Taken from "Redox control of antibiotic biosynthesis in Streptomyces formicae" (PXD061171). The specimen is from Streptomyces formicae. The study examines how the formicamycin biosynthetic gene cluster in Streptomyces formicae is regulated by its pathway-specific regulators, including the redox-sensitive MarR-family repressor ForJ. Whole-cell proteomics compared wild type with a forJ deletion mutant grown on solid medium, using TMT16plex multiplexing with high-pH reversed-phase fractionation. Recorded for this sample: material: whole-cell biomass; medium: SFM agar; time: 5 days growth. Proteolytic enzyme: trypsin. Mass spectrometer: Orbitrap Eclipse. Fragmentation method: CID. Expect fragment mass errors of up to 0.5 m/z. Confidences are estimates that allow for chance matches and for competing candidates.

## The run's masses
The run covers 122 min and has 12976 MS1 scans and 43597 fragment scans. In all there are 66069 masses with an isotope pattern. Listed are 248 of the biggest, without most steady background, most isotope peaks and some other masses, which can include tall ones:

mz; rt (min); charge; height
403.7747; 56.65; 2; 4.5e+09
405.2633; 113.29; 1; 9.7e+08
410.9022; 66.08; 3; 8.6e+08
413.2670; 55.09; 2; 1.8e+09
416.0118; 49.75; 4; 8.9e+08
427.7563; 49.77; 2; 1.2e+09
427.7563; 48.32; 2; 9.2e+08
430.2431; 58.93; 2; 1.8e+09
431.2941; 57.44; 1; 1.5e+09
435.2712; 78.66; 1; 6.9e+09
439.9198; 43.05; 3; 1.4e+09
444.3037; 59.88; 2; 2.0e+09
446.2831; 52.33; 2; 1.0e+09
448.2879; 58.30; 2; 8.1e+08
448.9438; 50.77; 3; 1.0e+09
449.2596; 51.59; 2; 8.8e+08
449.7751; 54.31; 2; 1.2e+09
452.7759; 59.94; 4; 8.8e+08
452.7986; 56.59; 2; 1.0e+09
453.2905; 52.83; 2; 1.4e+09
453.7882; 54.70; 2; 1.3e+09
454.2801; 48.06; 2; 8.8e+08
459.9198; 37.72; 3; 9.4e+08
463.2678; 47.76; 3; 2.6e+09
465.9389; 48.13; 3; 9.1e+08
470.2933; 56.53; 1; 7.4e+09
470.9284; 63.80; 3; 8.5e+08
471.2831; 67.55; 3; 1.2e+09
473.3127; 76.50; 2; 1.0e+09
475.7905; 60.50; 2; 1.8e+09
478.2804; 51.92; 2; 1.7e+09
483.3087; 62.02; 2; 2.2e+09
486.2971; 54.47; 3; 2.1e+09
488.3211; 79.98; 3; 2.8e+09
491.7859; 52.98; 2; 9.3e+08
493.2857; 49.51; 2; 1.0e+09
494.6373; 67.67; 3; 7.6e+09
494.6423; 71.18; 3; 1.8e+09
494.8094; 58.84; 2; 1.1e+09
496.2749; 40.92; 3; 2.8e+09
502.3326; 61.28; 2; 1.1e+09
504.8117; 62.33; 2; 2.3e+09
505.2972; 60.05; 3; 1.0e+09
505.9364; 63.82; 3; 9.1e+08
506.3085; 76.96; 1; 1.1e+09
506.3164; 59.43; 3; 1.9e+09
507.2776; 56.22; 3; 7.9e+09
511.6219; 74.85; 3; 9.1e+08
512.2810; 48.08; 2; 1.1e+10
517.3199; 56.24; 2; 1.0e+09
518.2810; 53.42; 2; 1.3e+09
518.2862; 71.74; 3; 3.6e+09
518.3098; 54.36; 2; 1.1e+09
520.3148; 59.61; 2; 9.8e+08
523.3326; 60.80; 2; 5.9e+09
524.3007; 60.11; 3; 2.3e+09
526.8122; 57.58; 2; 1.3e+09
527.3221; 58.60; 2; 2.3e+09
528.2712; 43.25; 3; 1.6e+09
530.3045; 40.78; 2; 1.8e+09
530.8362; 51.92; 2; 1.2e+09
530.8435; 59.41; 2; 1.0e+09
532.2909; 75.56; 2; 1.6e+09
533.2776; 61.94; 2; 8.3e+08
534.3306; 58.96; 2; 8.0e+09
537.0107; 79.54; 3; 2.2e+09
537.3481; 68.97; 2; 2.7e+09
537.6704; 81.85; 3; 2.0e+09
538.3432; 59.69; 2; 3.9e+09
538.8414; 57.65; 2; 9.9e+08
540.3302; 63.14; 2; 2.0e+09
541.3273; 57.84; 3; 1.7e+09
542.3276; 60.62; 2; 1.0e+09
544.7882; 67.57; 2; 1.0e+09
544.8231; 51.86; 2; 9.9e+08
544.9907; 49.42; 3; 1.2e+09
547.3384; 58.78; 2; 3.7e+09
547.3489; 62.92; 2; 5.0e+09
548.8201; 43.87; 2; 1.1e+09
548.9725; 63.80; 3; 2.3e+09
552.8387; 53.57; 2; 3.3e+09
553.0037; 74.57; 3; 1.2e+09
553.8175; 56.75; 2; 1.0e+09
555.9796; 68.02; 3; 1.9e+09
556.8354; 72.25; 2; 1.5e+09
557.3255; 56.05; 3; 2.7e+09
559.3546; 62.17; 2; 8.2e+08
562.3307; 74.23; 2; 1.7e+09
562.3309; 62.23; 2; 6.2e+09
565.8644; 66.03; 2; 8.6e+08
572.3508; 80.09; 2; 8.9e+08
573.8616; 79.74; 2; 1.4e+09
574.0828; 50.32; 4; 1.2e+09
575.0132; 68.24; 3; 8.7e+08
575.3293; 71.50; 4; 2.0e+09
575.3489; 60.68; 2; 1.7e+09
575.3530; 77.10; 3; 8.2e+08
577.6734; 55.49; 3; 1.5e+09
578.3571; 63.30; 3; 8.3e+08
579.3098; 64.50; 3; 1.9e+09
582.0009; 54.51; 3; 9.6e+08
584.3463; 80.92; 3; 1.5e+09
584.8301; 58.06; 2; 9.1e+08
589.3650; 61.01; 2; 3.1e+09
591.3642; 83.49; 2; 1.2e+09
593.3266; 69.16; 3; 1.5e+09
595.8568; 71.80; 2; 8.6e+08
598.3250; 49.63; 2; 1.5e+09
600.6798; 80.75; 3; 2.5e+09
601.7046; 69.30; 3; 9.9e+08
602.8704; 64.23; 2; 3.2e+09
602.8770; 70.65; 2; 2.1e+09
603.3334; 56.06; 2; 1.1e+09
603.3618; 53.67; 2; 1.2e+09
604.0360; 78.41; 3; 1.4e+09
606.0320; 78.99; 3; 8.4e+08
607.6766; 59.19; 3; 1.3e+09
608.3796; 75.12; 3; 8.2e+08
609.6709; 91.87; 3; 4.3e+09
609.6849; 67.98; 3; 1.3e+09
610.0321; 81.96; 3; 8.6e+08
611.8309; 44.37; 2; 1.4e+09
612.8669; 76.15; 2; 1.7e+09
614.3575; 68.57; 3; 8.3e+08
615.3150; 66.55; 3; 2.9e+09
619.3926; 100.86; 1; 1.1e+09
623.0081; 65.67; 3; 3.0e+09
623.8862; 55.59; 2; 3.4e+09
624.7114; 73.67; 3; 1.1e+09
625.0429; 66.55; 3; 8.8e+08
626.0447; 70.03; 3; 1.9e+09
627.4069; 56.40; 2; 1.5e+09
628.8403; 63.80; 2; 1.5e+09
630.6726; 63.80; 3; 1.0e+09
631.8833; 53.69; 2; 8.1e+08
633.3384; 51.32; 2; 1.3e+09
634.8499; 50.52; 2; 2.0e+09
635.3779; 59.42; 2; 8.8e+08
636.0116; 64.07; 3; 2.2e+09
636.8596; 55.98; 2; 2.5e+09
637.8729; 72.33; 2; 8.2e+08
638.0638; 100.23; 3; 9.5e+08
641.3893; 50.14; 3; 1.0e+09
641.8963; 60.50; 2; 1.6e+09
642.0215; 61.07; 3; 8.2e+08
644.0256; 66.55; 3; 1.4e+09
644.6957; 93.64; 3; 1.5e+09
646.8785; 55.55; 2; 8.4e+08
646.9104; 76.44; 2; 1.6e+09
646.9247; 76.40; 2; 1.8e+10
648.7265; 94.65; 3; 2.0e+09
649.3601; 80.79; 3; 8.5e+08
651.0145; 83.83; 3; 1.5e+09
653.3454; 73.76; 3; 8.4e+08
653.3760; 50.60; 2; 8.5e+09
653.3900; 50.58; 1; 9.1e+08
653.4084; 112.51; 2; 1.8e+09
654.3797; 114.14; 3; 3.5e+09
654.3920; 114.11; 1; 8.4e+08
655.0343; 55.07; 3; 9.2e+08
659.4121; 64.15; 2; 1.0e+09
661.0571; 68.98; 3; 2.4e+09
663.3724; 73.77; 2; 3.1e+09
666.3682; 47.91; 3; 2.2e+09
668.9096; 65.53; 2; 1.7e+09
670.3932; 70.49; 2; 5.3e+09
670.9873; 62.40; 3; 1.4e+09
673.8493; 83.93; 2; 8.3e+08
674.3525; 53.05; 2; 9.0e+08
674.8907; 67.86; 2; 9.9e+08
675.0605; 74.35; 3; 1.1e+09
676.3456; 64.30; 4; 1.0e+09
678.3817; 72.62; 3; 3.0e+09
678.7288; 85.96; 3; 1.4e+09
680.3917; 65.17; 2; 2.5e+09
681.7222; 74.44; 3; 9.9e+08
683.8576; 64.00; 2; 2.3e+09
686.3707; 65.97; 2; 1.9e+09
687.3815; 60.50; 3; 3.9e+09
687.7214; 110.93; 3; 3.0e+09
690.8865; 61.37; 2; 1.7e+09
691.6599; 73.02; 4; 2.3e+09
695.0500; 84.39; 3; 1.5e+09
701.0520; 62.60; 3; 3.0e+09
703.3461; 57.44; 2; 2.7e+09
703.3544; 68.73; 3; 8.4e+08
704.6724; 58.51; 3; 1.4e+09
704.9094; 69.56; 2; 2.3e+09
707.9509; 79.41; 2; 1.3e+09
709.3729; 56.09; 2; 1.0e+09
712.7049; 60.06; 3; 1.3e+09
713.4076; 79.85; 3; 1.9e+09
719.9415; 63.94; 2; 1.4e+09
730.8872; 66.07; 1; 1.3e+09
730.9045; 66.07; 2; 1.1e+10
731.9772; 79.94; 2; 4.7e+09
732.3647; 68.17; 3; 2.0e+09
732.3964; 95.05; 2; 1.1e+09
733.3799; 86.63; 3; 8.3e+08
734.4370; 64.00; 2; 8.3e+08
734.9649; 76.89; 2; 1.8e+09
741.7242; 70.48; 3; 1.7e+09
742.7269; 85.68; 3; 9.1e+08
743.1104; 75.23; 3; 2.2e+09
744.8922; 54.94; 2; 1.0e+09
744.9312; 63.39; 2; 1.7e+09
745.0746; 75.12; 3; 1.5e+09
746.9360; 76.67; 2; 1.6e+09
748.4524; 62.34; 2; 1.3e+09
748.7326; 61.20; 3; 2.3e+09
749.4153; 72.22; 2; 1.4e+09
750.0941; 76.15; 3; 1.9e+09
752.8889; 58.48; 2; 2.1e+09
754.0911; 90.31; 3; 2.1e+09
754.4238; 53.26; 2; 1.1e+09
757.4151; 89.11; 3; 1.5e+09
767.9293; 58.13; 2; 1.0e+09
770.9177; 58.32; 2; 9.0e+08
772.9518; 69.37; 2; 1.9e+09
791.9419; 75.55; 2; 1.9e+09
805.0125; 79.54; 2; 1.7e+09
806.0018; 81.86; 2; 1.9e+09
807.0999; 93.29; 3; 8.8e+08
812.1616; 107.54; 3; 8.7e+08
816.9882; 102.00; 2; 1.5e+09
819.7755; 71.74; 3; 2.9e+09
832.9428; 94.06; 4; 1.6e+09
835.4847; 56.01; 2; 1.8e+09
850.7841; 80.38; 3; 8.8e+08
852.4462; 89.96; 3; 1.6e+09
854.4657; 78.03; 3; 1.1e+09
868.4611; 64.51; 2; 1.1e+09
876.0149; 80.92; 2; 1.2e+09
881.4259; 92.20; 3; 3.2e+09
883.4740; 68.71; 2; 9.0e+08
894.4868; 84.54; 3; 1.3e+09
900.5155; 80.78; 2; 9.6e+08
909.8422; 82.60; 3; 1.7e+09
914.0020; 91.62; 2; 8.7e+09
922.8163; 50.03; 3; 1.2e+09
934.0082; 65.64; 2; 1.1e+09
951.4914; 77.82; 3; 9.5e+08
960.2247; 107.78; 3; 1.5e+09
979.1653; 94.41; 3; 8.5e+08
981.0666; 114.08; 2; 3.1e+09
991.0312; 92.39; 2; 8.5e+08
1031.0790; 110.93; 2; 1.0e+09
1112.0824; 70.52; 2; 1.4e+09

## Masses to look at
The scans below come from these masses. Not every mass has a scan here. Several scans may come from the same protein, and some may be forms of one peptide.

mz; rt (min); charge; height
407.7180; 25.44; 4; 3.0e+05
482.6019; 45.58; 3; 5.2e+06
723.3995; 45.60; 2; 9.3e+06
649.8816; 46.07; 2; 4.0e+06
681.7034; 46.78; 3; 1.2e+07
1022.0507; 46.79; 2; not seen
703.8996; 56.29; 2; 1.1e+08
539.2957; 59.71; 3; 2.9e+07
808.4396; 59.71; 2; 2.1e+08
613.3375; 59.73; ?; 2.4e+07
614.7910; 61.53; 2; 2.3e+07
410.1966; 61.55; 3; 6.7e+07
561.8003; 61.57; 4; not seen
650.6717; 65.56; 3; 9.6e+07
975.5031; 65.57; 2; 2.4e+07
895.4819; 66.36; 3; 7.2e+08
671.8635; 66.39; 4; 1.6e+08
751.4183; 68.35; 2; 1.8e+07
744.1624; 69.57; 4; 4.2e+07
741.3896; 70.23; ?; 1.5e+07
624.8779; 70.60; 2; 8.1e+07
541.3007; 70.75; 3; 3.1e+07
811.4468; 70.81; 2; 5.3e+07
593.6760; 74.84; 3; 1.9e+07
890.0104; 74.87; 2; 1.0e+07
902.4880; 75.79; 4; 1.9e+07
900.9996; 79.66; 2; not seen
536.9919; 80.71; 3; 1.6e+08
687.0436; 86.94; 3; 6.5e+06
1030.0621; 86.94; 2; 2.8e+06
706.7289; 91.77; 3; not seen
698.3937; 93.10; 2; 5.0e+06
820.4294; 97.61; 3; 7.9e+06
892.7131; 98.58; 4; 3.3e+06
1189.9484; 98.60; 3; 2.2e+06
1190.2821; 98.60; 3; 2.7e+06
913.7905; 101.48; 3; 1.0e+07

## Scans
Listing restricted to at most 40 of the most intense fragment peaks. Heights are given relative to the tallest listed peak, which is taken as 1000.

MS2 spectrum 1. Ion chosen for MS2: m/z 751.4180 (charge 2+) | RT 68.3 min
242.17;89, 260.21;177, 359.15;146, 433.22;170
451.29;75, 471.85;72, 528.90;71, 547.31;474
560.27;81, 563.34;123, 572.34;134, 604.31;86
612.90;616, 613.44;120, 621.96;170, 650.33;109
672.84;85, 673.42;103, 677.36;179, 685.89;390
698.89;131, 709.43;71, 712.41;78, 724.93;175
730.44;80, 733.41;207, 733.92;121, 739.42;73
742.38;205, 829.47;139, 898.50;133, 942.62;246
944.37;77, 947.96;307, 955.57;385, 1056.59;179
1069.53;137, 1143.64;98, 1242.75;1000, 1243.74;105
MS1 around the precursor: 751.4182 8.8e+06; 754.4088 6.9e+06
What each peak is: 260.21 = y2; 359.15 = y3; 560.27 = y5; 673.42 = y6; 955.57 = y9; 1069.53 = y10; 433.22 = b1; 547.31 = b2; 829.47 = b5; 942.62 = b6; 1056.59 = b7; 1143.64 = b8; 1242.75 = b9; 242.17 = y2-H2O; 742.38 = precursor-H2O++; 1243.74 = b9 13C
Hits:
* [+304.2071]-QNPGQLNSVQL, probability 0.99
Source protein: Uncharacterized protein (KY5_6403c, A0A291QI82)

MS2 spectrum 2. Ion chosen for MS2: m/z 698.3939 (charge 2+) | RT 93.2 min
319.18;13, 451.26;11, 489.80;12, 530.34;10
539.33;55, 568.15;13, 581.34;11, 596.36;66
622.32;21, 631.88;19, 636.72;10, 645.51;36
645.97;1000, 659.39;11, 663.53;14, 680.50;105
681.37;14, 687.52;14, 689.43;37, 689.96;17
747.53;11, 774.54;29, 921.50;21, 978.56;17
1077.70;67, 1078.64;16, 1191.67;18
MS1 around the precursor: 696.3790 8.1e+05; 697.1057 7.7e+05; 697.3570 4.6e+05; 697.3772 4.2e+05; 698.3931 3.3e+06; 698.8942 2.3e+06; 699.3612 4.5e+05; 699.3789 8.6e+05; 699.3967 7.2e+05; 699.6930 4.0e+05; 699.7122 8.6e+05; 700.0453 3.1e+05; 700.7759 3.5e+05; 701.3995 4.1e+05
What each peak is: 319.18 = y3; 622.32 = y6; 774.54 = b5; 978.56 = b7; 1077.70 = b8; 1191.67 = b9; 689.43 = precursor-H2O++; 1078.64 = b8 13C
Hits:
* [+304.2071]-GIALDFGVNVS, probability 0.90
Source protein: Tellurium resistance protein TerD (KY5_2443c, A0A291Q6W0)

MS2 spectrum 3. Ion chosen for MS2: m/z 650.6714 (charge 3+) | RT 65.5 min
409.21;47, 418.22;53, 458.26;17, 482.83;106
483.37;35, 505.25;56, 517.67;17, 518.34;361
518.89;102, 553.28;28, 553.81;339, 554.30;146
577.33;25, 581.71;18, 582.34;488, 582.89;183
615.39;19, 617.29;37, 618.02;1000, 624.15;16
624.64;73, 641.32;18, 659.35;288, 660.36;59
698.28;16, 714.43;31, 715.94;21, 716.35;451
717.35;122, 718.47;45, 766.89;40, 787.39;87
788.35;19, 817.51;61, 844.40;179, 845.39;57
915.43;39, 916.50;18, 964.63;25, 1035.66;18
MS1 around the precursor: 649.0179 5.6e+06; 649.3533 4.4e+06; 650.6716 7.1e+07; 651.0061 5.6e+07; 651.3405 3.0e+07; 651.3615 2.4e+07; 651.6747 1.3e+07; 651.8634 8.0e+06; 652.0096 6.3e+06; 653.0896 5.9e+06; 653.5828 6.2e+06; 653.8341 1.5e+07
What each peak is: 418.22 = y4; 505.25 = y5; 659.35 = y7; 716.35 = y8; 787.39 = y9; 844.40 = y10; 915.43 = y11; 817.51 = b6; 964.63 = b7; 482.83 = b7++; 518.34 = b8++; 553.81 = b9++; 582.34 = b10++; 618.02 = b11++; 766.89 = b15++; 714.43 = b14-H2O++; 660.36 = y7 13C; 717.35 = y8 13C; 788.35 = y9 13C; 845.39 = y10 13C; 916.50 = y11 13C
Hits:
* [+304.2071]-GADAVVFAAGAGPGSGADR, probability 0.99
Source protein: Cytosine deaminase (KY5_4766c, A0A291QE80)

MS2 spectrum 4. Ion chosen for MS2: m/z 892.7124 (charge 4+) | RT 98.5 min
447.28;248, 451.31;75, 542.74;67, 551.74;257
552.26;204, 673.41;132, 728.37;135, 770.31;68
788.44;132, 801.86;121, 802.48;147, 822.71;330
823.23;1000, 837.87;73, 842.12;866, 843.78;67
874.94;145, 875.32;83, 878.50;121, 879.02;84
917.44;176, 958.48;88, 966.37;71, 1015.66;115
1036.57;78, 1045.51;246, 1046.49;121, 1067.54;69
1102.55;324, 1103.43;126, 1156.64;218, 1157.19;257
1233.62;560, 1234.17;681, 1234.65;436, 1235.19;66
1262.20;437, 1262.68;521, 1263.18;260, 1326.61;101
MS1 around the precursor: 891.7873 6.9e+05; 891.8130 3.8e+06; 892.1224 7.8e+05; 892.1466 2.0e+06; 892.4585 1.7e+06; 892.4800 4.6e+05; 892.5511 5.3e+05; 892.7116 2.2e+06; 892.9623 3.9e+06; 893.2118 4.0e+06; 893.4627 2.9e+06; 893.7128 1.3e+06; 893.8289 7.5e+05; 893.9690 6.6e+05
What each peak is: 451.31 = y3; 966.37 = y8; 728.37 = y10++; 801.86 = y11++; 958.48 = y14++; 1156.64 = y17++; 1233.62 = y19++; 823.23 = y19+++; 1262.20 = y20++; 842.12 = y20+++; 1326.61 = y21++; 447.28 = b2; 673.41 = b4; 788.44 = b5; 917.44 = b6; 1045.51 = b7; 1102.55 = b8; 551.74 = b8++; 1046.49 = b7 13C; 1103.43 = b8 13C
Hits:
* [+304.2071]-AAPEDEQGPGPWIEIAFGK[+304.2071]DDDAVYLR, probability 0.99
Source protein: DUF397 domain-containing protein (KY5_3832, A0A291QAM1)

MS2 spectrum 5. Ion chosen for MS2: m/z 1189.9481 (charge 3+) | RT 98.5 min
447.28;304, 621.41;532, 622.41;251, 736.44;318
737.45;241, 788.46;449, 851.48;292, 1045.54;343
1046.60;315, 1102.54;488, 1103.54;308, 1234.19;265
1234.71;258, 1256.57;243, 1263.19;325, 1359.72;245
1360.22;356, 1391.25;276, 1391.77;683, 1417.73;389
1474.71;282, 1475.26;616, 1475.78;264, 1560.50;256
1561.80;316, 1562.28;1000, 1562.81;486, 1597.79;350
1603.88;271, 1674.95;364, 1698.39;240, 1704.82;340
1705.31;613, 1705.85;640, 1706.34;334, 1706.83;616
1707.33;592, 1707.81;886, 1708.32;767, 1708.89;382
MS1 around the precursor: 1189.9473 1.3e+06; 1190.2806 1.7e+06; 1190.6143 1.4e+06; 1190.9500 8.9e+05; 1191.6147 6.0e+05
The same neutral mass as scan 4, in a different charge state and at about the same time. The peaks in common include scan 4's b2, b5, b7 and b8.
What each peak is: 621.41 = y5; 736.44 = y6; 851.48 = y7; 447.28 = b2; 788.46 = b5; 1045.54 = b7; 1102.54 = b8; 1256.57 = b10; 1474.71 = b22++; 622.41 = y5 13C; 1103.54 = b8 13C
Hits:
* [+304.2071]-AAPEDEQGPGPWIEIAFGK[+304.2071]DDDAVYLR, probability 0.90
Source protein: DUF397 domain-containing protein (KY5_3832, A0A291QAM1)

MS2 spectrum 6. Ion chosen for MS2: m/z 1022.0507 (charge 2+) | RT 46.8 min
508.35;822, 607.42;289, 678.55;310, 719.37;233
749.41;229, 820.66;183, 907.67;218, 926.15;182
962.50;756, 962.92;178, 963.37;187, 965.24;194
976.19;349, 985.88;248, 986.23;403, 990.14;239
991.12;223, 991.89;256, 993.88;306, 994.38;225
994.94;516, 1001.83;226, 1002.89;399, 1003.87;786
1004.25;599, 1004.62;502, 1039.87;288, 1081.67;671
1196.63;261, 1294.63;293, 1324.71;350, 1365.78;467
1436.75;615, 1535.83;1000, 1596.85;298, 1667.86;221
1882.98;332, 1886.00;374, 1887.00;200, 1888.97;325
What each peak is: 508.35 = y2; 607.42 = y3; 678.55 = y4; 749.41 = y5; 820.66 = y6; 907.67 = y7; 1081.67 = y9; 1196.63 = y10; 1324.71 = y12; 1596.85 = y15; 1667.86 = y16; 719.37 = b5; 962.50 = b8; 1294.63 = b12; 1365.78 = b13; 1436.75 = b14; 1535.83 = b15
Hits:
* [+304.2071]-AASNAGADSSSAAAVGK[+304.2071], probability 0.99
Source protein: Putative secreted protein (KY5_2805, A0A291Q8M6)

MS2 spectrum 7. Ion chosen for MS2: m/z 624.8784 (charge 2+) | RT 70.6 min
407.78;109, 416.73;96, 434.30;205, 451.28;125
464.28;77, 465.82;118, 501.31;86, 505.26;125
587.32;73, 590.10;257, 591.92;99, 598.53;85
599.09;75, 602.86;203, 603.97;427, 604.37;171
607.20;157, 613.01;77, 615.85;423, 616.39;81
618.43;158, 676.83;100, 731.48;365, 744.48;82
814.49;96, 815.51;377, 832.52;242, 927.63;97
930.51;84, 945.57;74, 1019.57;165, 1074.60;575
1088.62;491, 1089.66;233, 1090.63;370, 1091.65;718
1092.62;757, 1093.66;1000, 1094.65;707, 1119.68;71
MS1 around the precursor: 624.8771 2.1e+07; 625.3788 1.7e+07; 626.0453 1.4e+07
What each peak is: 744.48 = y6; 815.51 = y7; 434.30 = b1; 505.26 = b2; 618.43 = b3; 731.48 = b4; 832.52 = b5; 945.57 = b6; 1074.60 = b7; 501.31 = y4-NH3; 814.49 = b5-H2O; 927.63 = b6-H2O; 615.85 = precursor-H2O++
Hits:
* [+304.2071]-EALITLER, probability 0.99
Source protein: Transcriptional regulator, GntR family (KY5_7855, A0A291QN26)

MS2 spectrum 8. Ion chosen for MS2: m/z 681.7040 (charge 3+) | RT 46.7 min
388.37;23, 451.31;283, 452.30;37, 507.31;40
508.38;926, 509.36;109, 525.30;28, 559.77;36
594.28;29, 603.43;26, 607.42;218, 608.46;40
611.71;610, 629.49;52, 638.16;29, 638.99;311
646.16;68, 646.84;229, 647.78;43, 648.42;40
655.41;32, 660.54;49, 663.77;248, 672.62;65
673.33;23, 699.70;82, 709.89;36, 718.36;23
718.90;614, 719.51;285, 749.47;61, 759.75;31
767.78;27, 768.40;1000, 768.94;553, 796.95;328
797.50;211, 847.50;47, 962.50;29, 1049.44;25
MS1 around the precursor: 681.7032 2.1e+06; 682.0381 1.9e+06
The same neutral mass as scan 6, in a different charge state and at about the same time. Shared peaks include that scan's b5, b8, y2, y3 and y5.
What each peak is: 451.31 = y1; 508.38 = y2; 607.42 = y3; 749.47 = y5; 648.42 = b4; 719.51 = b5; 847.50 = b7; 962.50 = b8; 1049.44 = b9; 525.30 = b9++; 718.90 = b14++; 768.40 = b15++; 796.95 = b16++; 660.54 = y4-H2O; 559.77 = b10-H2O++; 603.43 = b11-H2O++; 638.99 = b12-H2O++; 709.89 = b14-H2O++; 452.30 = y1 13C; 509.36 = y2 13C; 608.46 = y3 13C
Hits:
* [+304.2071]-AASNAGADSSSAAAVGK[+304.2071], probability 0.99
Source protein: Putative secreted protein (KY5_2805, A0A291Q8M6)

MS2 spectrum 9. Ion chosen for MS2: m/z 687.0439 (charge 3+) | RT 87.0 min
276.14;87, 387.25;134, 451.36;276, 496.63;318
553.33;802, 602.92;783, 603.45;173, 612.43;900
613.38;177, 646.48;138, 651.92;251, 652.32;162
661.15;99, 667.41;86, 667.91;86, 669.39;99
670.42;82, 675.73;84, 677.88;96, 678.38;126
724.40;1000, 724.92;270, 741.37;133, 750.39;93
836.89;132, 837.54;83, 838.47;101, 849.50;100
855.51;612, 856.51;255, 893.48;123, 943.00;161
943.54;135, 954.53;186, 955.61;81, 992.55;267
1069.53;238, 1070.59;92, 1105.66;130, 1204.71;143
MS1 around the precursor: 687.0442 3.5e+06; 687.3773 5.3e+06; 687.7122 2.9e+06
What each peak is: 387.25 = y3; 612.43 = y6; 741.37 = y7; 855.51 = y8; 954.53 = y9; 646.48 = b3; 992.55 = b6; 1105.66 = b7; 553.33 = b7++; 1204.71 = b8; 602.92 = b8++; 724.40 = b10++; 836.89 = b13++; 893.48 = b14++; 943.00 = b15++; 838.47 = y8-NH3; 613.38 = y6 13C; 856.51 = y8 13C; 955.61 = y9 13C
Hits:
* [+304.2071]-DLLGC[+57.0215]ELVNEPGALVR, probability 0.99
Source protein: Putative glyoxalase/bleomycin resistance protein, dioxygenase superfamily (KY5_5014c, A0A291QEJ8)

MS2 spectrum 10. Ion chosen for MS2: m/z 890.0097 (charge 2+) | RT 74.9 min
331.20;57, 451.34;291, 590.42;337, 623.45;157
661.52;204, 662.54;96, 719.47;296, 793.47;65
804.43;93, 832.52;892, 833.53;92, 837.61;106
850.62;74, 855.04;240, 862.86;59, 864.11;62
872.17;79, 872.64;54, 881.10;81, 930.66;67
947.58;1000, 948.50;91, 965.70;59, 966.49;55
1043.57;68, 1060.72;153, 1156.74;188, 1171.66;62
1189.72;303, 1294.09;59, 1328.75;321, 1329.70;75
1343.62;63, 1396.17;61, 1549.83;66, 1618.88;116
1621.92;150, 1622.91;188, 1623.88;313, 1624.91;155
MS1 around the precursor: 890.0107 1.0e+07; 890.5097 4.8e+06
What each peak is: 451.34 = y1; 623.45 = y3; 793.47 = y5; 850.62 = y6; 947.58 = y7; 1060.72 = y8; 1189.72 = y9; 590.42 = b3; 719.47 = b4; 832.52 = b5; 1156.74 = b9; 1328.75 = b11; 930.66 = y7-NH3; 1171.66 = y9-H2O; 804.43 = a5; 881.10 = precursor-H2O++; 948.50 = y7 13C; 1329.70 = b11 13C
Hits:
* [+304.2071]-GLDELPGGIGDK[+304.2071], probability 0.99
Source protein: Integral membrane protein (KY5_1711, A0A291Q4V2)

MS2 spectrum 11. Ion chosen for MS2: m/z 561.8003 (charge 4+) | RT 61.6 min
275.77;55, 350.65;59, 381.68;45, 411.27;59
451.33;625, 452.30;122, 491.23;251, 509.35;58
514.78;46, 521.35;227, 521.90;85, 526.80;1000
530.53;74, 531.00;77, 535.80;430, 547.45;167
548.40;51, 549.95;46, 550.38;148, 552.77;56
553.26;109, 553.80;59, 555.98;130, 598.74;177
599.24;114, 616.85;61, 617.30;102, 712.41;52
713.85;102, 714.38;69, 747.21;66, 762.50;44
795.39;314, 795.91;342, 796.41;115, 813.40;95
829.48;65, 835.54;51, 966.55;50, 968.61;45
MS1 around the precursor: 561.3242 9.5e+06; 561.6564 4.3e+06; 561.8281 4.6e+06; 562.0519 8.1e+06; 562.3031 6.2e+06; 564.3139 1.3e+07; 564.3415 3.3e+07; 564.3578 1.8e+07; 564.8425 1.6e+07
What each peak is: nothing assigned
Hits: not identified

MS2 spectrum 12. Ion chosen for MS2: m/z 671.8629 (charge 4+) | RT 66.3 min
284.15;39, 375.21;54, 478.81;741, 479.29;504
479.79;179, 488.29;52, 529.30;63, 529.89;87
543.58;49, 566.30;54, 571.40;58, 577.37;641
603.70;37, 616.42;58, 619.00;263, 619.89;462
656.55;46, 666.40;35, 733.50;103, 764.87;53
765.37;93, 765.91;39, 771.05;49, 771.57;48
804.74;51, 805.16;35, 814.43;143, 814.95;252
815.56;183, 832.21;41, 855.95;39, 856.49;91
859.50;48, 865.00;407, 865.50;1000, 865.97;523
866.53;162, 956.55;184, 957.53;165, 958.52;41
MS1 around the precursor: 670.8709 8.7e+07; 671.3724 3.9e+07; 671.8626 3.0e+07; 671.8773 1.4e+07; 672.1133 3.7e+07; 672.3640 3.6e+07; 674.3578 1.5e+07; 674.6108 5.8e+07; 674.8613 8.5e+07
What each peak is: 375.21 = y3; 488.29 = y4; 616.42 = y6; 859.50 = y9; 956.55 = y10; 478.81 = y10++; 529.30 = y11++; 765.37 = b11++; 814.43 = b12++; 865.00 = b13++; 855.95 = b13-H2O++
Hits:
* [+304.2071]-ARPLPYQPDADVTPGEGGALTVR, probability 0.90
Source protein: phospholipase C (KY5_5660, A0A291QGJ5)

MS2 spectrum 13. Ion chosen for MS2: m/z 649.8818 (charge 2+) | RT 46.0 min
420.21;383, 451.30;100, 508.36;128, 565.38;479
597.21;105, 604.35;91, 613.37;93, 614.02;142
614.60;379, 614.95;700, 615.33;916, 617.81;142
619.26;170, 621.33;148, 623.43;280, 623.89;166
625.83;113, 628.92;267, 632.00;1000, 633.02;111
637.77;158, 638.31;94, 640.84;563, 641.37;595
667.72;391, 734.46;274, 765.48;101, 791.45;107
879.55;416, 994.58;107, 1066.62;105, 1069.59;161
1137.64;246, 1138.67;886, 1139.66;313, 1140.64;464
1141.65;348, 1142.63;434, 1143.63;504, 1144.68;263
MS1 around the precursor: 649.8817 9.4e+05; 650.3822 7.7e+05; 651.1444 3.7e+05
What each peak is: 451.30 = y1; 508.36 = y2; 565.38 = y3; 765.48 = y5; 879.55 = y6; 420.21 = b1; 621.33 = b3; 734.46 = b4; 791.45 = b5; 604.35 = b3-NH3; 640.84 = precursor-H2O++
Hits:
* [+304.2071]-DNSIGGK[+304.2071], probability 0.99
Source protein: Uncharacterized protein (KY5_6403c, A0A291QI82)

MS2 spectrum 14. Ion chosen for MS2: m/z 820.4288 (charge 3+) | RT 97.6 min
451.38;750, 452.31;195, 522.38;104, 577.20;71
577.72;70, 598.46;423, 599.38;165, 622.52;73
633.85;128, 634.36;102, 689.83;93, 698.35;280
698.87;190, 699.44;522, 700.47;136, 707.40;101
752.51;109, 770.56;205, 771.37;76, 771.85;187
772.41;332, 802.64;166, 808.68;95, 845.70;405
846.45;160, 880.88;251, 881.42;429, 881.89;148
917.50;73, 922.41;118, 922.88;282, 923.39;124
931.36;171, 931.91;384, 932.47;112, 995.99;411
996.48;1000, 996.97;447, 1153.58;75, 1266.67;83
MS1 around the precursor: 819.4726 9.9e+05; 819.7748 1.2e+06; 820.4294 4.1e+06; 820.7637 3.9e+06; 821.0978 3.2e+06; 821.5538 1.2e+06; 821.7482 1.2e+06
What each peak is: 451.38 = y1; 598.46 = y2; 699.44 = y3; 770.56 = y4; 917.50 = y5; 1153.58 = b7; 577.20 = b7++; 1266.67 = b8; 633.85 = b8++; 698.35 = b9++; 771.85 = b10++; 845.70 = b11++; 881.42 = b12++; 931.91 = b13++; 752.51 = y4-H2O; 922.41 = b13-H2O++; 995.99 = b14-H2O++; 452.31 = y1 13C; 599.38 = y2 13C; 700.47 = y3 13C; 771.37 = y4 13C
Hits:
* [+304.2071]-ENFTDNQIEFFATFK[+304.2071], probability 0.99
Source protein: phospholipase C (KY5_5660, A0A291QGJ5)

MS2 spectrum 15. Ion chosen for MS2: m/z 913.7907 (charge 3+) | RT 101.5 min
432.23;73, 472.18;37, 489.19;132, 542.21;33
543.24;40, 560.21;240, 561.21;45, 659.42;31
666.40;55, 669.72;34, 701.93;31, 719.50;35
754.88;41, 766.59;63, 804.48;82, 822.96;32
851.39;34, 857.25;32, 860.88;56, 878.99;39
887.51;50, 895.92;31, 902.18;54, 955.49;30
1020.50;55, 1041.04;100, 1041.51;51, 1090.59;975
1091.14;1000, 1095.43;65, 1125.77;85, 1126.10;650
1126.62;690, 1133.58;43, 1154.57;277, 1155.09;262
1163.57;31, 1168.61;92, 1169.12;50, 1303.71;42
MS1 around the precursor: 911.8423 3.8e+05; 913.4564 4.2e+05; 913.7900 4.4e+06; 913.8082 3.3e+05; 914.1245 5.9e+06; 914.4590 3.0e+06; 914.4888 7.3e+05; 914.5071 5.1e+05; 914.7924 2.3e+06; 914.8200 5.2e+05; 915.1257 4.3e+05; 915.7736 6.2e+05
What each peak is: nothing assigned
Hits: unassigned

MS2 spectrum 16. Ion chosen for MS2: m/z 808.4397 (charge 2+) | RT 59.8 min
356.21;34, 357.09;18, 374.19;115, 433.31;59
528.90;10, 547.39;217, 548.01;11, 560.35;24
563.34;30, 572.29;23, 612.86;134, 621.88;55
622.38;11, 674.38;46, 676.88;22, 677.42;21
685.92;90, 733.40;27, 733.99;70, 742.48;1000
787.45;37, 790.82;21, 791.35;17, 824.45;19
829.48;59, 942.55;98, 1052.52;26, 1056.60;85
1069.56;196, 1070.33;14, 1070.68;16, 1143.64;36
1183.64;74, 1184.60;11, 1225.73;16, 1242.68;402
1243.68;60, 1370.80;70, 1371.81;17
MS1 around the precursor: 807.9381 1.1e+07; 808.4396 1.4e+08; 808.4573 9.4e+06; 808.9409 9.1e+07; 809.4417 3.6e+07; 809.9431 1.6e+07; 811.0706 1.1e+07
Against scan 1, the neutral mass is about 114.04 Da heavier. Shared peaks include that scan's b1, b2, b5, b6, b7, b8 and b9. Moved by the same mass: that scan's y2 to 374.19 (y3 here), y5 to 674.38 (y6 here), y6 to 787.45 (y7 here), y9 to 1069.56 (y10 here), y10 to 1183.64 (y11 here).
What each peak is: 374.19 = y3; 560.35 = y5; 674.38 = y6; 787.45 = y7; 1069.56 = y10; 1183.64 = y11; 433.31 = b1; 547.39 = b2; 829.48 = b5; 942.55 = b6; 1056.60 = b7; 1143.64 = b8; 1242.68 = b9; 1370.80 = b10; 356.21 = y3-H2O; 1052.52 = y10-NH3; 1184.60 = y11 13C; 1243.68 = b9 13C; 1371.81 = b10 13C
Hits:
* [+304.2071]-QNPGQLNSVQLN, probability 0.99
Source protein: Uncharacterized protein (KY5_6403c, A0A291QI82)

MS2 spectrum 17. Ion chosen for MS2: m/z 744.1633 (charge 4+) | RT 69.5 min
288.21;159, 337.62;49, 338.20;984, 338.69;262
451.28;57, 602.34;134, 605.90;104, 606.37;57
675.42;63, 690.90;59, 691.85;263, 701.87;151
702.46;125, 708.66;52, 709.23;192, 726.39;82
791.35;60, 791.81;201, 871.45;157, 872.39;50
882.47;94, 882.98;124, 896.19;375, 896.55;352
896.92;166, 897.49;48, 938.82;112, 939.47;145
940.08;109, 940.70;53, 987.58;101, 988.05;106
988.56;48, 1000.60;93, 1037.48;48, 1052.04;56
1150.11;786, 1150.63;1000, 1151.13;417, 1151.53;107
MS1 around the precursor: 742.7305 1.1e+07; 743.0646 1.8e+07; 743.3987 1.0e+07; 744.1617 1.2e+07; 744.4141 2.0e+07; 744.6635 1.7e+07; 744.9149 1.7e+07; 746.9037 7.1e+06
What each peak is: 288.21 = y2; 602.34 = y6; 871.45 = y9; 882.47 = y14++; 939.47 = y15++; 987.58 = y16++; 1037.48 = y17++; 691.85 = y17+++; 1150.11 = y19++; 675.42 = b3; 338.20 = b3++; 451.28 = b5++; 1000.60 = b6; 605.90 = b8++; 1052.04 = b13++; 701.87 = b13+++; 896.19 = b20+++; 872.39 = y9 13C
Hits:
* [+304.2071]-RVDPEVPLPEYAK[+304.2071]PGDAGADLR, probability 0.90
Source protein: Deoxyuridine 5'-triphosphate nucleotidohydrolase (dut, A0A291QHV0)

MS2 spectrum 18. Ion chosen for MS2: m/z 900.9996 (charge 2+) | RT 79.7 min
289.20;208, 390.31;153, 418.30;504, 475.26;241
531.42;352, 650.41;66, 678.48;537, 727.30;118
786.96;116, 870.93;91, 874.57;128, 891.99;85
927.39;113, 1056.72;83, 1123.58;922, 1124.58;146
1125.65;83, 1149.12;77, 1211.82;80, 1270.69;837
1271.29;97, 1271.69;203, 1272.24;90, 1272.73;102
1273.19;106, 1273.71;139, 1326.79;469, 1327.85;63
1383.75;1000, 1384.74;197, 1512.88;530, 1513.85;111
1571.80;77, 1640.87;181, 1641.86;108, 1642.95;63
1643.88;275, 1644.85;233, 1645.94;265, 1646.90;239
What each peak is: 289.20 = y2; 475.26 = y4; 727.30 = y6; 927.39 = y8; 1123.58 = y10; 1270.69 = y11; 1383.75 = y12; 418.30 = b1; 531.42 = b2; 678.48 = b3; 874.57 = b5; 1211.82 = b8; 1326.79 = b9; 1512.88 = b11; 1056.72 = b7-H2O; 390.31 = a1; 650.41 = a3; 891.99 = precursor-H2O++; 1124.58 = y10 13C; 1327.85 = b9 13C; 1384.74 = y12 13C; 1513.85 = b11 13C
Hits:
* [+304.2071]-IIFPVSIHDADNR, probability 0.99
Source protein: Tellurium resistance protein TerD (KY5_2443c, A0A291Q6W0)

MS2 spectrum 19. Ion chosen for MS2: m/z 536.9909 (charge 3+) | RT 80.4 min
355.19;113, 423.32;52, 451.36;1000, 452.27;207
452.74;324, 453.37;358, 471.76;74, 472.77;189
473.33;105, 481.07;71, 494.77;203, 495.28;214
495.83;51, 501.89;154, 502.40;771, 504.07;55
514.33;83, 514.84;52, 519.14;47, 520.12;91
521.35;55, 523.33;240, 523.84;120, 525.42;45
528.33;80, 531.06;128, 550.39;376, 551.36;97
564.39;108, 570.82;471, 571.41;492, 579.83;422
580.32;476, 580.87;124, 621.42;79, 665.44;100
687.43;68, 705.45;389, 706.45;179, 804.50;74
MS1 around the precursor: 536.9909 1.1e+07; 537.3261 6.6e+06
What each peak is: nothing assigned
Hits: no confident match

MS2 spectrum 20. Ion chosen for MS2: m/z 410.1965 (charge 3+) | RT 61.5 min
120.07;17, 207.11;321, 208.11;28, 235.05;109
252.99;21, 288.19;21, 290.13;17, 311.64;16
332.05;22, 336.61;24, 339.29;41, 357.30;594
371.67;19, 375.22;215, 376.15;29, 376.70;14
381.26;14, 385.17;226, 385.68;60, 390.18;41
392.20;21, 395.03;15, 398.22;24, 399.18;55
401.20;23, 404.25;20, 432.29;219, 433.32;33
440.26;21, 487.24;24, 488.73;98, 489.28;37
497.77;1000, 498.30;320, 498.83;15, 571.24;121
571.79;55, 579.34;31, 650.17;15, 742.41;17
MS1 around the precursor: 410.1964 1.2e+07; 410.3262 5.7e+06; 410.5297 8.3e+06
What each peak is: 288.19 = y2; 375.22 = y3; 432.29 = y4; 579.34 = y5; 742.41 = y6; 440.26 = y7++; 497.77 = y8++; 571.24 = y9++; 235.05 = b2; 487.24 = b4; 399.18 = b6++; 488.73 = y8-H2O++; 390.18 = b6-H2O++; 207.11 = a2; 404.25 = precursor-H2O+++; 120.07 = immonium F; 376.15 = y3 13C; 433.32 = y4 13C
Hits:
* SFDHYFGSLR, probability 0.99
Source protein: phospholipase C (KY5_5660, A0A291QGJ5)

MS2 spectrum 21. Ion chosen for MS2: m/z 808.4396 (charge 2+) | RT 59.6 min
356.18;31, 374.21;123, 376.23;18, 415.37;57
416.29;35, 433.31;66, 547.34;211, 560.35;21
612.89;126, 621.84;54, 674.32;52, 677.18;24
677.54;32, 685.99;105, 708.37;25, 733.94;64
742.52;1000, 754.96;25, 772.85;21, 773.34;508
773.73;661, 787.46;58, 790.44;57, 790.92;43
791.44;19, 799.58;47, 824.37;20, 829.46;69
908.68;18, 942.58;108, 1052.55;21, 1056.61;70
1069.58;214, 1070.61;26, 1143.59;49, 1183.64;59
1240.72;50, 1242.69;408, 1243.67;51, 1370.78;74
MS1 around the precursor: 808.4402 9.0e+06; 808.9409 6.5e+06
The same precursor as scan 16 and at about the same time. The peaks in common include that scan's b9, b10, y3, y5, y6, y7, y10 and y11.
What each peak is: 374.21 = y3; 560.35 = y5; 674.32 = y6; 787.46 = y7; 1069.58 = y10; 1183.64 = y11; 433.31 = b1; 547.34 = b2; 829.46 = b5; 942.58 = b6; 1056.61 = b7; 1143.59 = b8; 1242.69 = b9; 1370.78 = b10; 356.18 = y3-H2O; 1052.55 = y10-NH3; 799.58 = precursor-H2O++; 1070.61 = y10 13C; 1243.67 = b9 13C
Hits:
* [+304.2071]-QNPGQLNSVQLN, probability 0.99
Source protein: Uncharacterized protein (KY5_6403c, A0A291QI82)

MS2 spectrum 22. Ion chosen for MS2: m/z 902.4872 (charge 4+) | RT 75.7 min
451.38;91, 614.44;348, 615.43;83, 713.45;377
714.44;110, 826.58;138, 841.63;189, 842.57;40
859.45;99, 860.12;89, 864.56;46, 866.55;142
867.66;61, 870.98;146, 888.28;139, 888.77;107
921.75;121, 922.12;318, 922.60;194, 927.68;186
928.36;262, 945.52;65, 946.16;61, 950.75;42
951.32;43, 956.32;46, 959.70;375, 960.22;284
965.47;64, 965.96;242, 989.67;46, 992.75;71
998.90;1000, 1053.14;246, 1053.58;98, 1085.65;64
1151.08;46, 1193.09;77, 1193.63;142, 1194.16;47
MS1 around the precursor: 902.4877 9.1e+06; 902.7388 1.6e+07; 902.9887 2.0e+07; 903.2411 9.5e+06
What each peak is: 451.38 = y1; 614.44 = y2; 713.45 = y3; 826.58 = y4; 927.68 = y5; 1085.65 = y7; 866.55 = b5; 859.45 = b13++; 1193.09 = b20++; 841.63 = b21+++; 998.90 = b26+++; 1053.14 = b27+++; 888.28 = y14-H2O++ or b23-H2O+++; 615.43 = y2 13C; 714.44 = y3 13C; 867.66 = b5 13C
Hits:
* [+304.2071]-VSYLVPSAQDSEHPSVSSPIHSATIVYK[+304.2071], probability 0.90
Source protein: phospholipase C (KY5_5660, A0A291QGJ5)

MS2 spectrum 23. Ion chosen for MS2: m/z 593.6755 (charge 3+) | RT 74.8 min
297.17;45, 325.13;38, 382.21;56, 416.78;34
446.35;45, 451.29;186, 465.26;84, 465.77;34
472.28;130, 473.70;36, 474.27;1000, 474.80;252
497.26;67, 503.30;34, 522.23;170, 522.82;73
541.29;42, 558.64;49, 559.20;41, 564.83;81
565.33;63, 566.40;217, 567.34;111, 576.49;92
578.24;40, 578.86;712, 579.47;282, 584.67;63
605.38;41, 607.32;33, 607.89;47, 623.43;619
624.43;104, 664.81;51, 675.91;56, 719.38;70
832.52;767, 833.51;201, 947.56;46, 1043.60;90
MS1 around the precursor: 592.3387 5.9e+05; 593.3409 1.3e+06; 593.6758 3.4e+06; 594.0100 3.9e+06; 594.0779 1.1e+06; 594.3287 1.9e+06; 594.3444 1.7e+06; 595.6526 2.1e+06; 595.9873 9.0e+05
The same neutral mass as scan 10, in a different charge state and at about the same time. Recurring here: scan 10's b4, b5, y1, y3 and y7.
What each peak is: 451.29 = y1; 566.40 = y2; 623.43 = y3; 947.56 = y7; 474.27 = y7++; 719.38 = b4; 832.52 = b5; 1043.60 = b8; 578.86 = b9++; 607.32 = b10++; 664.81 = b11++; 605.38 = y3-H2O; 465.26 = b6++ or y7-H2O++; 624.43 = y3 13C; 833.51 = b5 13C
Hits:
* [+304.2071]-GLDELPGGIGDK[+304.2071], probability 0.99
Source protein: Integral membrane protein (KY5_1711, A0A291Q4V2)

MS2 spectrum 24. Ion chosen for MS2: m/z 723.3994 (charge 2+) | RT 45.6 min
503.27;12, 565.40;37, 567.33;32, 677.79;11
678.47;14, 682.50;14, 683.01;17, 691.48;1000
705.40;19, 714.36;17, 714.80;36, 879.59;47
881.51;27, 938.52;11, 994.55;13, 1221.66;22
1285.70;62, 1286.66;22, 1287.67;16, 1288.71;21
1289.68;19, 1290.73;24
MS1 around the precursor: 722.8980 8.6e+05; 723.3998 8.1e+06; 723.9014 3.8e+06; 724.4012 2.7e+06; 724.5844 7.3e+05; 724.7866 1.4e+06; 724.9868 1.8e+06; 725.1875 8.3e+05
Against scan 13, this peptide measures about 147.04 Da heavier. Shared peaks include scan 13's y3 and y6. Moved by the same mass: scan 13's b1 to 567.33 (b2 here), b4 to 881.51 (b5 here), b5 to 938.52 (b6 here).
What each peak is: 565.40 = y3; 879.59 = y6; 567.33 = b2; 881.51 = b5; 938.52 = b6
Hits:
* [+304.2071]-M[+15.9949]DNSIGGK[+304.2071], probability 0.90
Source protein: Uncharacterized protein (KY5_6403c, A0A291QI82)

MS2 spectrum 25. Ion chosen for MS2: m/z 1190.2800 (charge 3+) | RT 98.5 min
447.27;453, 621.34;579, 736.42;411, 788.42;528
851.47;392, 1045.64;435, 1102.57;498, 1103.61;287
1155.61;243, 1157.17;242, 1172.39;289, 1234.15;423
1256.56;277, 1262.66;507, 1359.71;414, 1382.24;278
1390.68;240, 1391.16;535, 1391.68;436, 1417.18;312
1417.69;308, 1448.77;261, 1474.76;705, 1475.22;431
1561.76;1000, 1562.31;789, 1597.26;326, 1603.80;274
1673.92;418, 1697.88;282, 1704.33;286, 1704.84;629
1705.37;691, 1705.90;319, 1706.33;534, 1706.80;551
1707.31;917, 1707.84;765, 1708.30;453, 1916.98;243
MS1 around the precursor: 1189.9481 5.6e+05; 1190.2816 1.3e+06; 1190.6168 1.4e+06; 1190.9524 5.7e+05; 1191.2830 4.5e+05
What each peak is: 621.34 = y5; 736.42 = y6; 851.47 = y7; 1673.92 = y12; 1234.15 = y19++; 1262.66 = y20++; 1391.16 = y22++; 1561.76 = y25++; 1597.26 = y26++; 447.27 = b2; 788.42 = b5; 1045.64 = b7; 1102.57 = b8; 1256.56 = b10; 1359.71 = b20++; 1417.18 = b21++; 1103.61 = b8 13C
Hits:
* [+304.2071]-AAPEDEQGPGPWIEIAFGK[+304.2071]DDDAVYLR picked at isotope +1, probability 0.70
* [+304.2071]-AAPEDEQ[+0.9840]GPGPWIEIAFGK[+304.2071]DDDAVYLR, probability 0.15
A deamidated peptide is hard to tell from a heavier isotope of the unmodified one.
Source protein: DUF397 domain-containing protein (KY5_3832, A0A291QAM1)

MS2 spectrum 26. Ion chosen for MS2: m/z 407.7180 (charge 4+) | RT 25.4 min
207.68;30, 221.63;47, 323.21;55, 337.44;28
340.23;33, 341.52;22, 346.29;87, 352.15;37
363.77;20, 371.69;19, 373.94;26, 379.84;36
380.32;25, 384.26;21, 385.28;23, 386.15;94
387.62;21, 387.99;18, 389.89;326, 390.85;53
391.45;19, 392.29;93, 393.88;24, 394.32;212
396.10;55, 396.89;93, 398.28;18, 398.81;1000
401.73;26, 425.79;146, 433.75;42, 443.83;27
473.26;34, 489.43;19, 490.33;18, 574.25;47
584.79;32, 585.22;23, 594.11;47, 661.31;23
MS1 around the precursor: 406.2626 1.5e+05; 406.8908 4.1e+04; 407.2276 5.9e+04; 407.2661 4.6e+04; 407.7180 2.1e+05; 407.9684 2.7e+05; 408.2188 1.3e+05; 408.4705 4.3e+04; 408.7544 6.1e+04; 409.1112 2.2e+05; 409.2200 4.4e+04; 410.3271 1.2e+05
What each peak is: 386.15 = y3; 473.26 = y4; 574.25 = y5; 661.31 = y6; 346.29 = b7-H2O+++
Hits:
* [+304.2071]-HSSIHTSTSPNR, probability 0.50
* other, probability 0.50
Source protein: phospholipase C (KY5_5660, A0A291QGJ5), if the peptide is right

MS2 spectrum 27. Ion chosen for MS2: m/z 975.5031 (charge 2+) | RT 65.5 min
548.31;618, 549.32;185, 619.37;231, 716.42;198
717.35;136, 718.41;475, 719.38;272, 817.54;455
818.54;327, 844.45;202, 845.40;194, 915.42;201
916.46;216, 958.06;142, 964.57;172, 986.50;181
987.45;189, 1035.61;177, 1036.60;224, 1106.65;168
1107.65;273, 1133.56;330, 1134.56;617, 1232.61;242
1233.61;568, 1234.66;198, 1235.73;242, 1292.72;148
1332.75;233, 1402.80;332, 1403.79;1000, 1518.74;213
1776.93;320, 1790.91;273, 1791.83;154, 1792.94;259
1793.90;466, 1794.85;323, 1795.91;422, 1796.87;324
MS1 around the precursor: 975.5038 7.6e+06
Same neutral mass as scan 3, in a different charge state and at about the same time. The peaks in common include scan 3's b6, b7, y8, y10 and y11.
What each peak is: 716.42 = y8; 844.45 = y10; 915.42 = y11; 986.50 = y12; 1133.56 = y13; 1232.61 = y14; 1402.80 = y16; 548.31 = b3; 619.37 = b4; 718.41 = b5; 817.54 = b6; 964.57 = b7; 1035.61 = b8; 1106.65 = b9; 549.32 = b3 13C; 719.38 = b5 13C
Hits:
* [+304.2071]-GADAVVFAAGAGPGSGADR, probability 0.90
Source protein: Cytosine deaminase (KY5_4766c, A0A291QE80)

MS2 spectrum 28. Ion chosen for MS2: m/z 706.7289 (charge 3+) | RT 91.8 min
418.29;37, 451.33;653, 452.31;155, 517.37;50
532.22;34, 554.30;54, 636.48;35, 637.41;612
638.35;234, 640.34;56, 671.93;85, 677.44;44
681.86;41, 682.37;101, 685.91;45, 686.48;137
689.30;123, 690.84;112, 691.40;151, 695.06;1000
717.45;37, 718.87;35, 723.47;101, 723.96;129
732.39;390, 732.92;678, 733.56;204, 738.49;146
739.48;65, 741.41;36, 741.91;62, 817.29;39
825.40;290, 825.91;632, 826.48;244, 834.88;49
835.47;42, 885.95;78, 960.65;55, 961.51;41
What each peak is: 451.33 = y1; 637.41 = y2; 738.49 = y3; 418.29 = b1; 517.37 = b2; 717.45 = b4; 960.65 = b6; 554.30 = b7++; 640.34 = b9++; 690.84 = b10++; 741.41 = b11++; 732.39 = b11-H2O++; 825.40 = b12-H2O++; 452.31 = y1 13C; 638.35 = y2 13C; 739.48 = y3 13C; 961.51 = b6 13C
Hits:
* [+304.2071]-IVSLDQFDGTTWK[+304.2071], probability 0.99
Source protein: Transglutaminase-like enzyme, putative cysteine protease (KY5_2076, A0A291Q6M9)

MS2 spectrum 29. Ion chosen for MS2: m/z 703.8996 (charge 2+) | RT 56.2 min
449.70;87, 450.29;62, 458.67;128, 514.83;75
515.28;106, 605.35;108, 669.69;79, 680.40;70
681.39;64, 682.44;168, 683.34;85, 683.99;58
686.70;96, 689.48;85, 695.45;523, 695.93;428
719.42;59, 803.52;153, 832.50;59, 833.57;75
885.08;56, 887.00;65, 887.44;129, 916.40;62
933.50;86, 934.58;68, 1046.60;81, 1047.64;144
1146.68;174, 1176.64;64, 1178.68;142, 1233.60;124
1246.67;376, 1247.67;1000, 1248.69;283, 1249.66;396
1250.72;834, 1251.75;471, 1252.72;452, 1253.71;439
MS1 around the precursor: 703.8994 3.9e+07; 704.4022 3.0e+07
What each peak is: 605.35 = b3; 719.42 = b4; 832.50 = b5; 933.50 = b6; 1046.60 = b7; 916.40 = b6-NH3
Hits:
* [+304.2071]-GNENLTLVSR, probability 0.90
Source protein: Putative secreted protein (KY5_2805, A0A291Q8M6)

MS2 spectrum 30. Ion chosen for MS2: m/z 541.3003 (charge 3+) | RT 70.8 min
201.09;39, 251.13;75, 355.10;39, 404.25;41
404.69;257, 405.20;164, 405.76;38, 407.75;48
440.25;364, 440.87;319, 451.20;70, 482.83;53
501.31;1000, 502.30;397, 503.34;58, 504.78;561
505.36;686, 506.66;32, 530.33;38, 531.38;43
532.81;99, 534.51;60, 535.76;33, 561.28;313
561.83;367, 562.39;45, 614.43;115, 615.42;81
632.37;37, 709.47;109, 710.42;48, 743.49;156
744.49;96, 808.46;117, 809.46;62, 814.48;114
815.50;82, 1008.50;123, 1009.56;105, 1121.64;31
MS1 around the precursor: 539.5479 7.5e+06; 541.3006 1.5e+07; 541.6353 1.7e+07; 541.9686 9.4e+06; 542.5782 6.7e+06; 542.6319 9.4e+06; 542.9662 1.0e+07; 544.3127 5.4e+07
What each peak is: 404.25 = y4; 501.31 = y5; 251.13 = y5++; 614.43 = y6; 743.49 = y7; 814.48 = y8; 407.75 = y8++; 709.47 = b3; 808.46 = b4; 404.69 = b4++; 440.25 = b5++; 1008.50 = b6; 504.78 = b6++; 1121.64 = b7; 561.28 = b7++; 502.30 = y5 13C; 710.42 = b3 13C; 744.49 = y7 13C; 809.46 = b4 13C
Hits:
* [+304.2071]-FQEVAELPASAR, probability 0.99
Source protein: Deoxyuridine 5'-triphosphate nucleotidohydrolase (dut, A0A291QHV0)

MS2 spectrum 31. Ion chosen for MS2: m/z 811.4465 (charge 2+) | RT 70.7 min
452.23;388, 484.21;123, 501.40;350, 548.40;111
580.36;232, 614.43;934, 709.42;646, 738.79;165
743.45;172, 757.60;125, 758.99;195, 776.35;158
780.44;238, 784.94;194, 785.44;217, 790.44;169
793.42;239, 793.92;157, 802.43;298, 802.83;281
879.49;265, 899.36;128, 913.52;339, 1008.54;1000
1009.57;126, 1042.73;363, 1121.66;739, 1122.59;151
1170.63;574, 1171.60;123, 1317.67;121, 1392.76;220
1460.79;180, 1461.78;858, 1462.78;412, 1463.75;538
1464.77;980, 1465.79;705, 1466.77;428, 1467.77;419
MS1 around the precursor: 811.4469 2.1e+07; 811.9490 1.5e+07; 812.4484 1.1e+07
The same neutral mass as scan 30, in a different charge state and at about the same time. The peaks in common include scan 30's b3, b6, b7, y5, y6 and y7.
What each peak is: 501.40 = y5; 614.43 = y6; 743.45 = y7; 913.52 = y9; 1042.73 = y10; 1170.63 = y11; 452.23 = b1; 580.36 = b2; 709.42 = b3; 879.49 = b5; 1008.54 = b6; 1121.66 = b7; 484.21 = y5-NH3; 790.44 = b4-H2O; 780.44 = a4; 802.43 = precursor-H2O++; 1009.57 = b6 13C; 1122.59 = b7 13C; 1171.60 = y11 13C
Hits:
* [+304.2071]-FQEVAELPASAR, probability 0.98
Source protein: Deoxyuridine 5'-triphosphate nucleotidohydrolase (dut, A0A291QHV0)

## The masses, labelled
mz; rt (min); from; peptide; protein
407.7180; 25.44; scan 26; [+304.2071]-HSSIHTSTSPNR (uncertain); phospholipase C (A0A291QGJ5), if the peptide is right
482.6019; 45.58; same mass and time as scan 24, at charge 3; [+304.2071]-M[+15.9949]DNSIGGK[+304.2071]; Uncharacterized protein (A0A291QI82)
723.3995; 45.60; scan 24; [+304.2071]-M[+15.9949]DNSIGGK[+304.2071]; Uncharacterized protein (A0A291QI82)
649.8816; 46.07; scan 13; [+304.2071]-DNSIGGK[+304.2071]; Uncharacterized protein (A0A291QI82)
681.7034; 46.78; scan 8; [+304.2071]-AASNAGADSSSAAAVGK[+304.2071]; Putative secreted protein (A0A291Q8M6)
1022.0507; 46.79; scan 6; [+304.2071]-AASNAGADSSSAAAVGK[+304.2071]; Putative secreted protein (A0A291Q8M6)
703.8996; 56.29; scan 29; [+304.2071]-GNENLTLVSR; Putative secreted protein (A0A291Q8M6)
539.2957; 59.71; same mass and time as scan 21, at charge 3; [+304.2071]-QNPGQLNSVQLN; Uncharacterized protein (A0A291QI82)
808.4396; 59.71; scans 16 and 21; [+304.2071]-QNPGQLNSVQLN; Uncharacterized protein (A0A291QI82)
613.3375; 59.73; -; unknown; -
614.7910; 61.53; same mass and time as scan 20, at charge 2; SFDHYFGSLR; phospholipase C (A0A291QGJ5)
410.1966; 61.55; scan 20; SFDHYFGSLR; phospholipase C (A0A291QGJ5)
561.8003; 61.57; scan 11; unknown; -
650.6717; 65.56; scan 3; [+304.2071]-GADAVVFAAGAGPGSGADR; Cytosine deaminase (A0A291QE80)
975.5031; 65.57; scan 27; [+304.2071]-GADAVVFAAGAGPGSGADR; Cytosine deaminase (A0A291QE80)
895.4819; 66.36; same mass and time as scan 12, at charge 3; [+304.2071]-ARPLPYQPDADVTPGEGGALTVR; phospholipase C (A0A291QGJ5)
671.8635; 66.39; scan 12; [+304.2071]-ARPLPYQPDADVTPGEGGALTVR; phospholipase C (A0A291QGJ5)
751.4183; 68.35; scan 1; [+304.2071]-QNPGQLNSVQL; Uncharacterized protein (A0A291QI82)
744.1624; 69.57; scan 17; [+304.2071]-RVDPEVPLPEYAK[+304.2071]PGDAGADLR; dut
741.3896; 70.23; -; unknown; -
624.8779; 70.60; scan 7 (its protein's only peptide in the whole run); [+304.2071]-EALITLER; Transcriptional regulator, GntR family (A0A291QN26) (rests on one peptide)
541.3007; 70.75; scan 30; [+304.2071]-FQEVAELPASAR; dut
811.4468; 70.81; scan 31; [+304.2071]-FQEVAELPASAR; dut
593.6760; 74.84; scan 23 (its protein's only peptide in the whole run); [+304.2071]-GLDELPGGIGDK[+304.2071]; Integral membrane protein (A0A291Q4V2) (rests on one peptide)
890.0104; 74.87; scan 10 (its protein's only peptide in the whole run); [+304.2071]-GLDELPGGIGDK[+304.2071]; Integral membrane protein (A0A291Q4V2) (rests on one peptide)
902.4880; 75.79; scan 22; [+304.2071]-VSYLVPSAQDSEHPSVSSPIHSATIVYK[+304.2071]; phospholipase C (A0A291QGJ5)
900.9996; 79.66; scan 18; [+304.2071]-IIFPVSIHDADNR; Tellurium resistance protein TerD (A0A291Q6W0)
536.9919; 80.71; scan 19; unknown; -
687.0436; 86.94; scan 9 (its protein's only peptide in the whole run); [+304.2071]-DLLGC[+57.0215]ELVNEPGALVR; Putative glyoxalase/bleomycin resistance protein, dioxygenase superfamily (A0A291QEJ8) (rests on one peptide)
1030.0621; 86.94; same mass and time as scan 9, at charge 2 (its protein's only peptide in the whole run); [+304.2071]-DLLGC[+57.0215]ELVNEPGALVR; Putative glyoxalase/bleomycin resistance protein, dioxygenase superfamily (A0A291QEJ8) (rests on one peptide)
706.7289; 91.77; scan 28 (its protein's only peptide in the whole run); [+304.2071]-IVSLDQFDGTTWK[+304.2071]; Transglutaminase-like enzyme, putative cysteine protease (A0A291Q6M9) (rests on one peptide)
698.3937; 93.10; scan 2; [+304.2071]-GIALDFGVNVS; Tellurium resistance protein TerD (A0A291Q6W0)
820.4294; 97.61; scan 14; [+304.2071]-ENFTDNQIEFFATFK[+304.2071]; phospholipase C (A0A291QGJ5)
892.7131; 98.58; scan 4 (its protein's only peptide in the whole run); [+304.2071]-AAPEDEQGPGPWIEIAFGK[+304.2071]DDDAVYLR; DUF397 domain-containing protein (A0A291QAM1) (rests on one peptide)
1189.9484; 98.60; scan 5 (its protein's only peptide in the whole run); [+304.2071]-AAPEDEQGPGPWIEIAFGK[+304.2071]DDDAVYLR; DUF397 domain-containing protein (A0A291QAM1) (rests on one peptide)
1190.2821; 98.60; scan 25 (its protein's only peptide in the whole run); [+304.2071]-AAPEDEQGPGPWIEIAFGK[+304.2071]DDDAVYLR picked at isotope +1 (uncertain); DUF397 domain-containing protein (A0A291QAM1) (rests on one peptide)
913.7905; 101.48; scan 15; unknown; -

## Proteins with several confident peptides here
- Scans 1, 13, 16, 21 and 24: 4 peptides of Uncharacterized protein (KY5_6403c, A0A291QI82). These scans cover residues 12-23 and 46-53 of its 183 residues.
- Scans 2 and 18: 2 peptides of Tellurium resistance protein TerD (KY5_2443c, A0A291Q6W0). These scans cover residues 104-116 and 181-191 of its 191 residues.
- Scans 6, 8 and 29: 2 peptides of Putative secreted protein (KY5_2805, A0A291Q8M6). These scans cover residues 174-190 and 341-350 of its 505 residues.
- Scans 12, 14, 20 and 22: 4 peptides of phospholipase C (KY5_5660, A0A291QGJ5). These scans cover residues 64-73, 242-256, 337-364 and 521-543 of its 712 residues. Scan 26 may belong here too.
- Scans 17, 30 and 31: 2 peptides of Deoxyuridine 5'-triphosphate nucleotidohydrolase (dut, A0A291QHV0). These scans cover residues 13-34 and 128-139 of its 186 residues.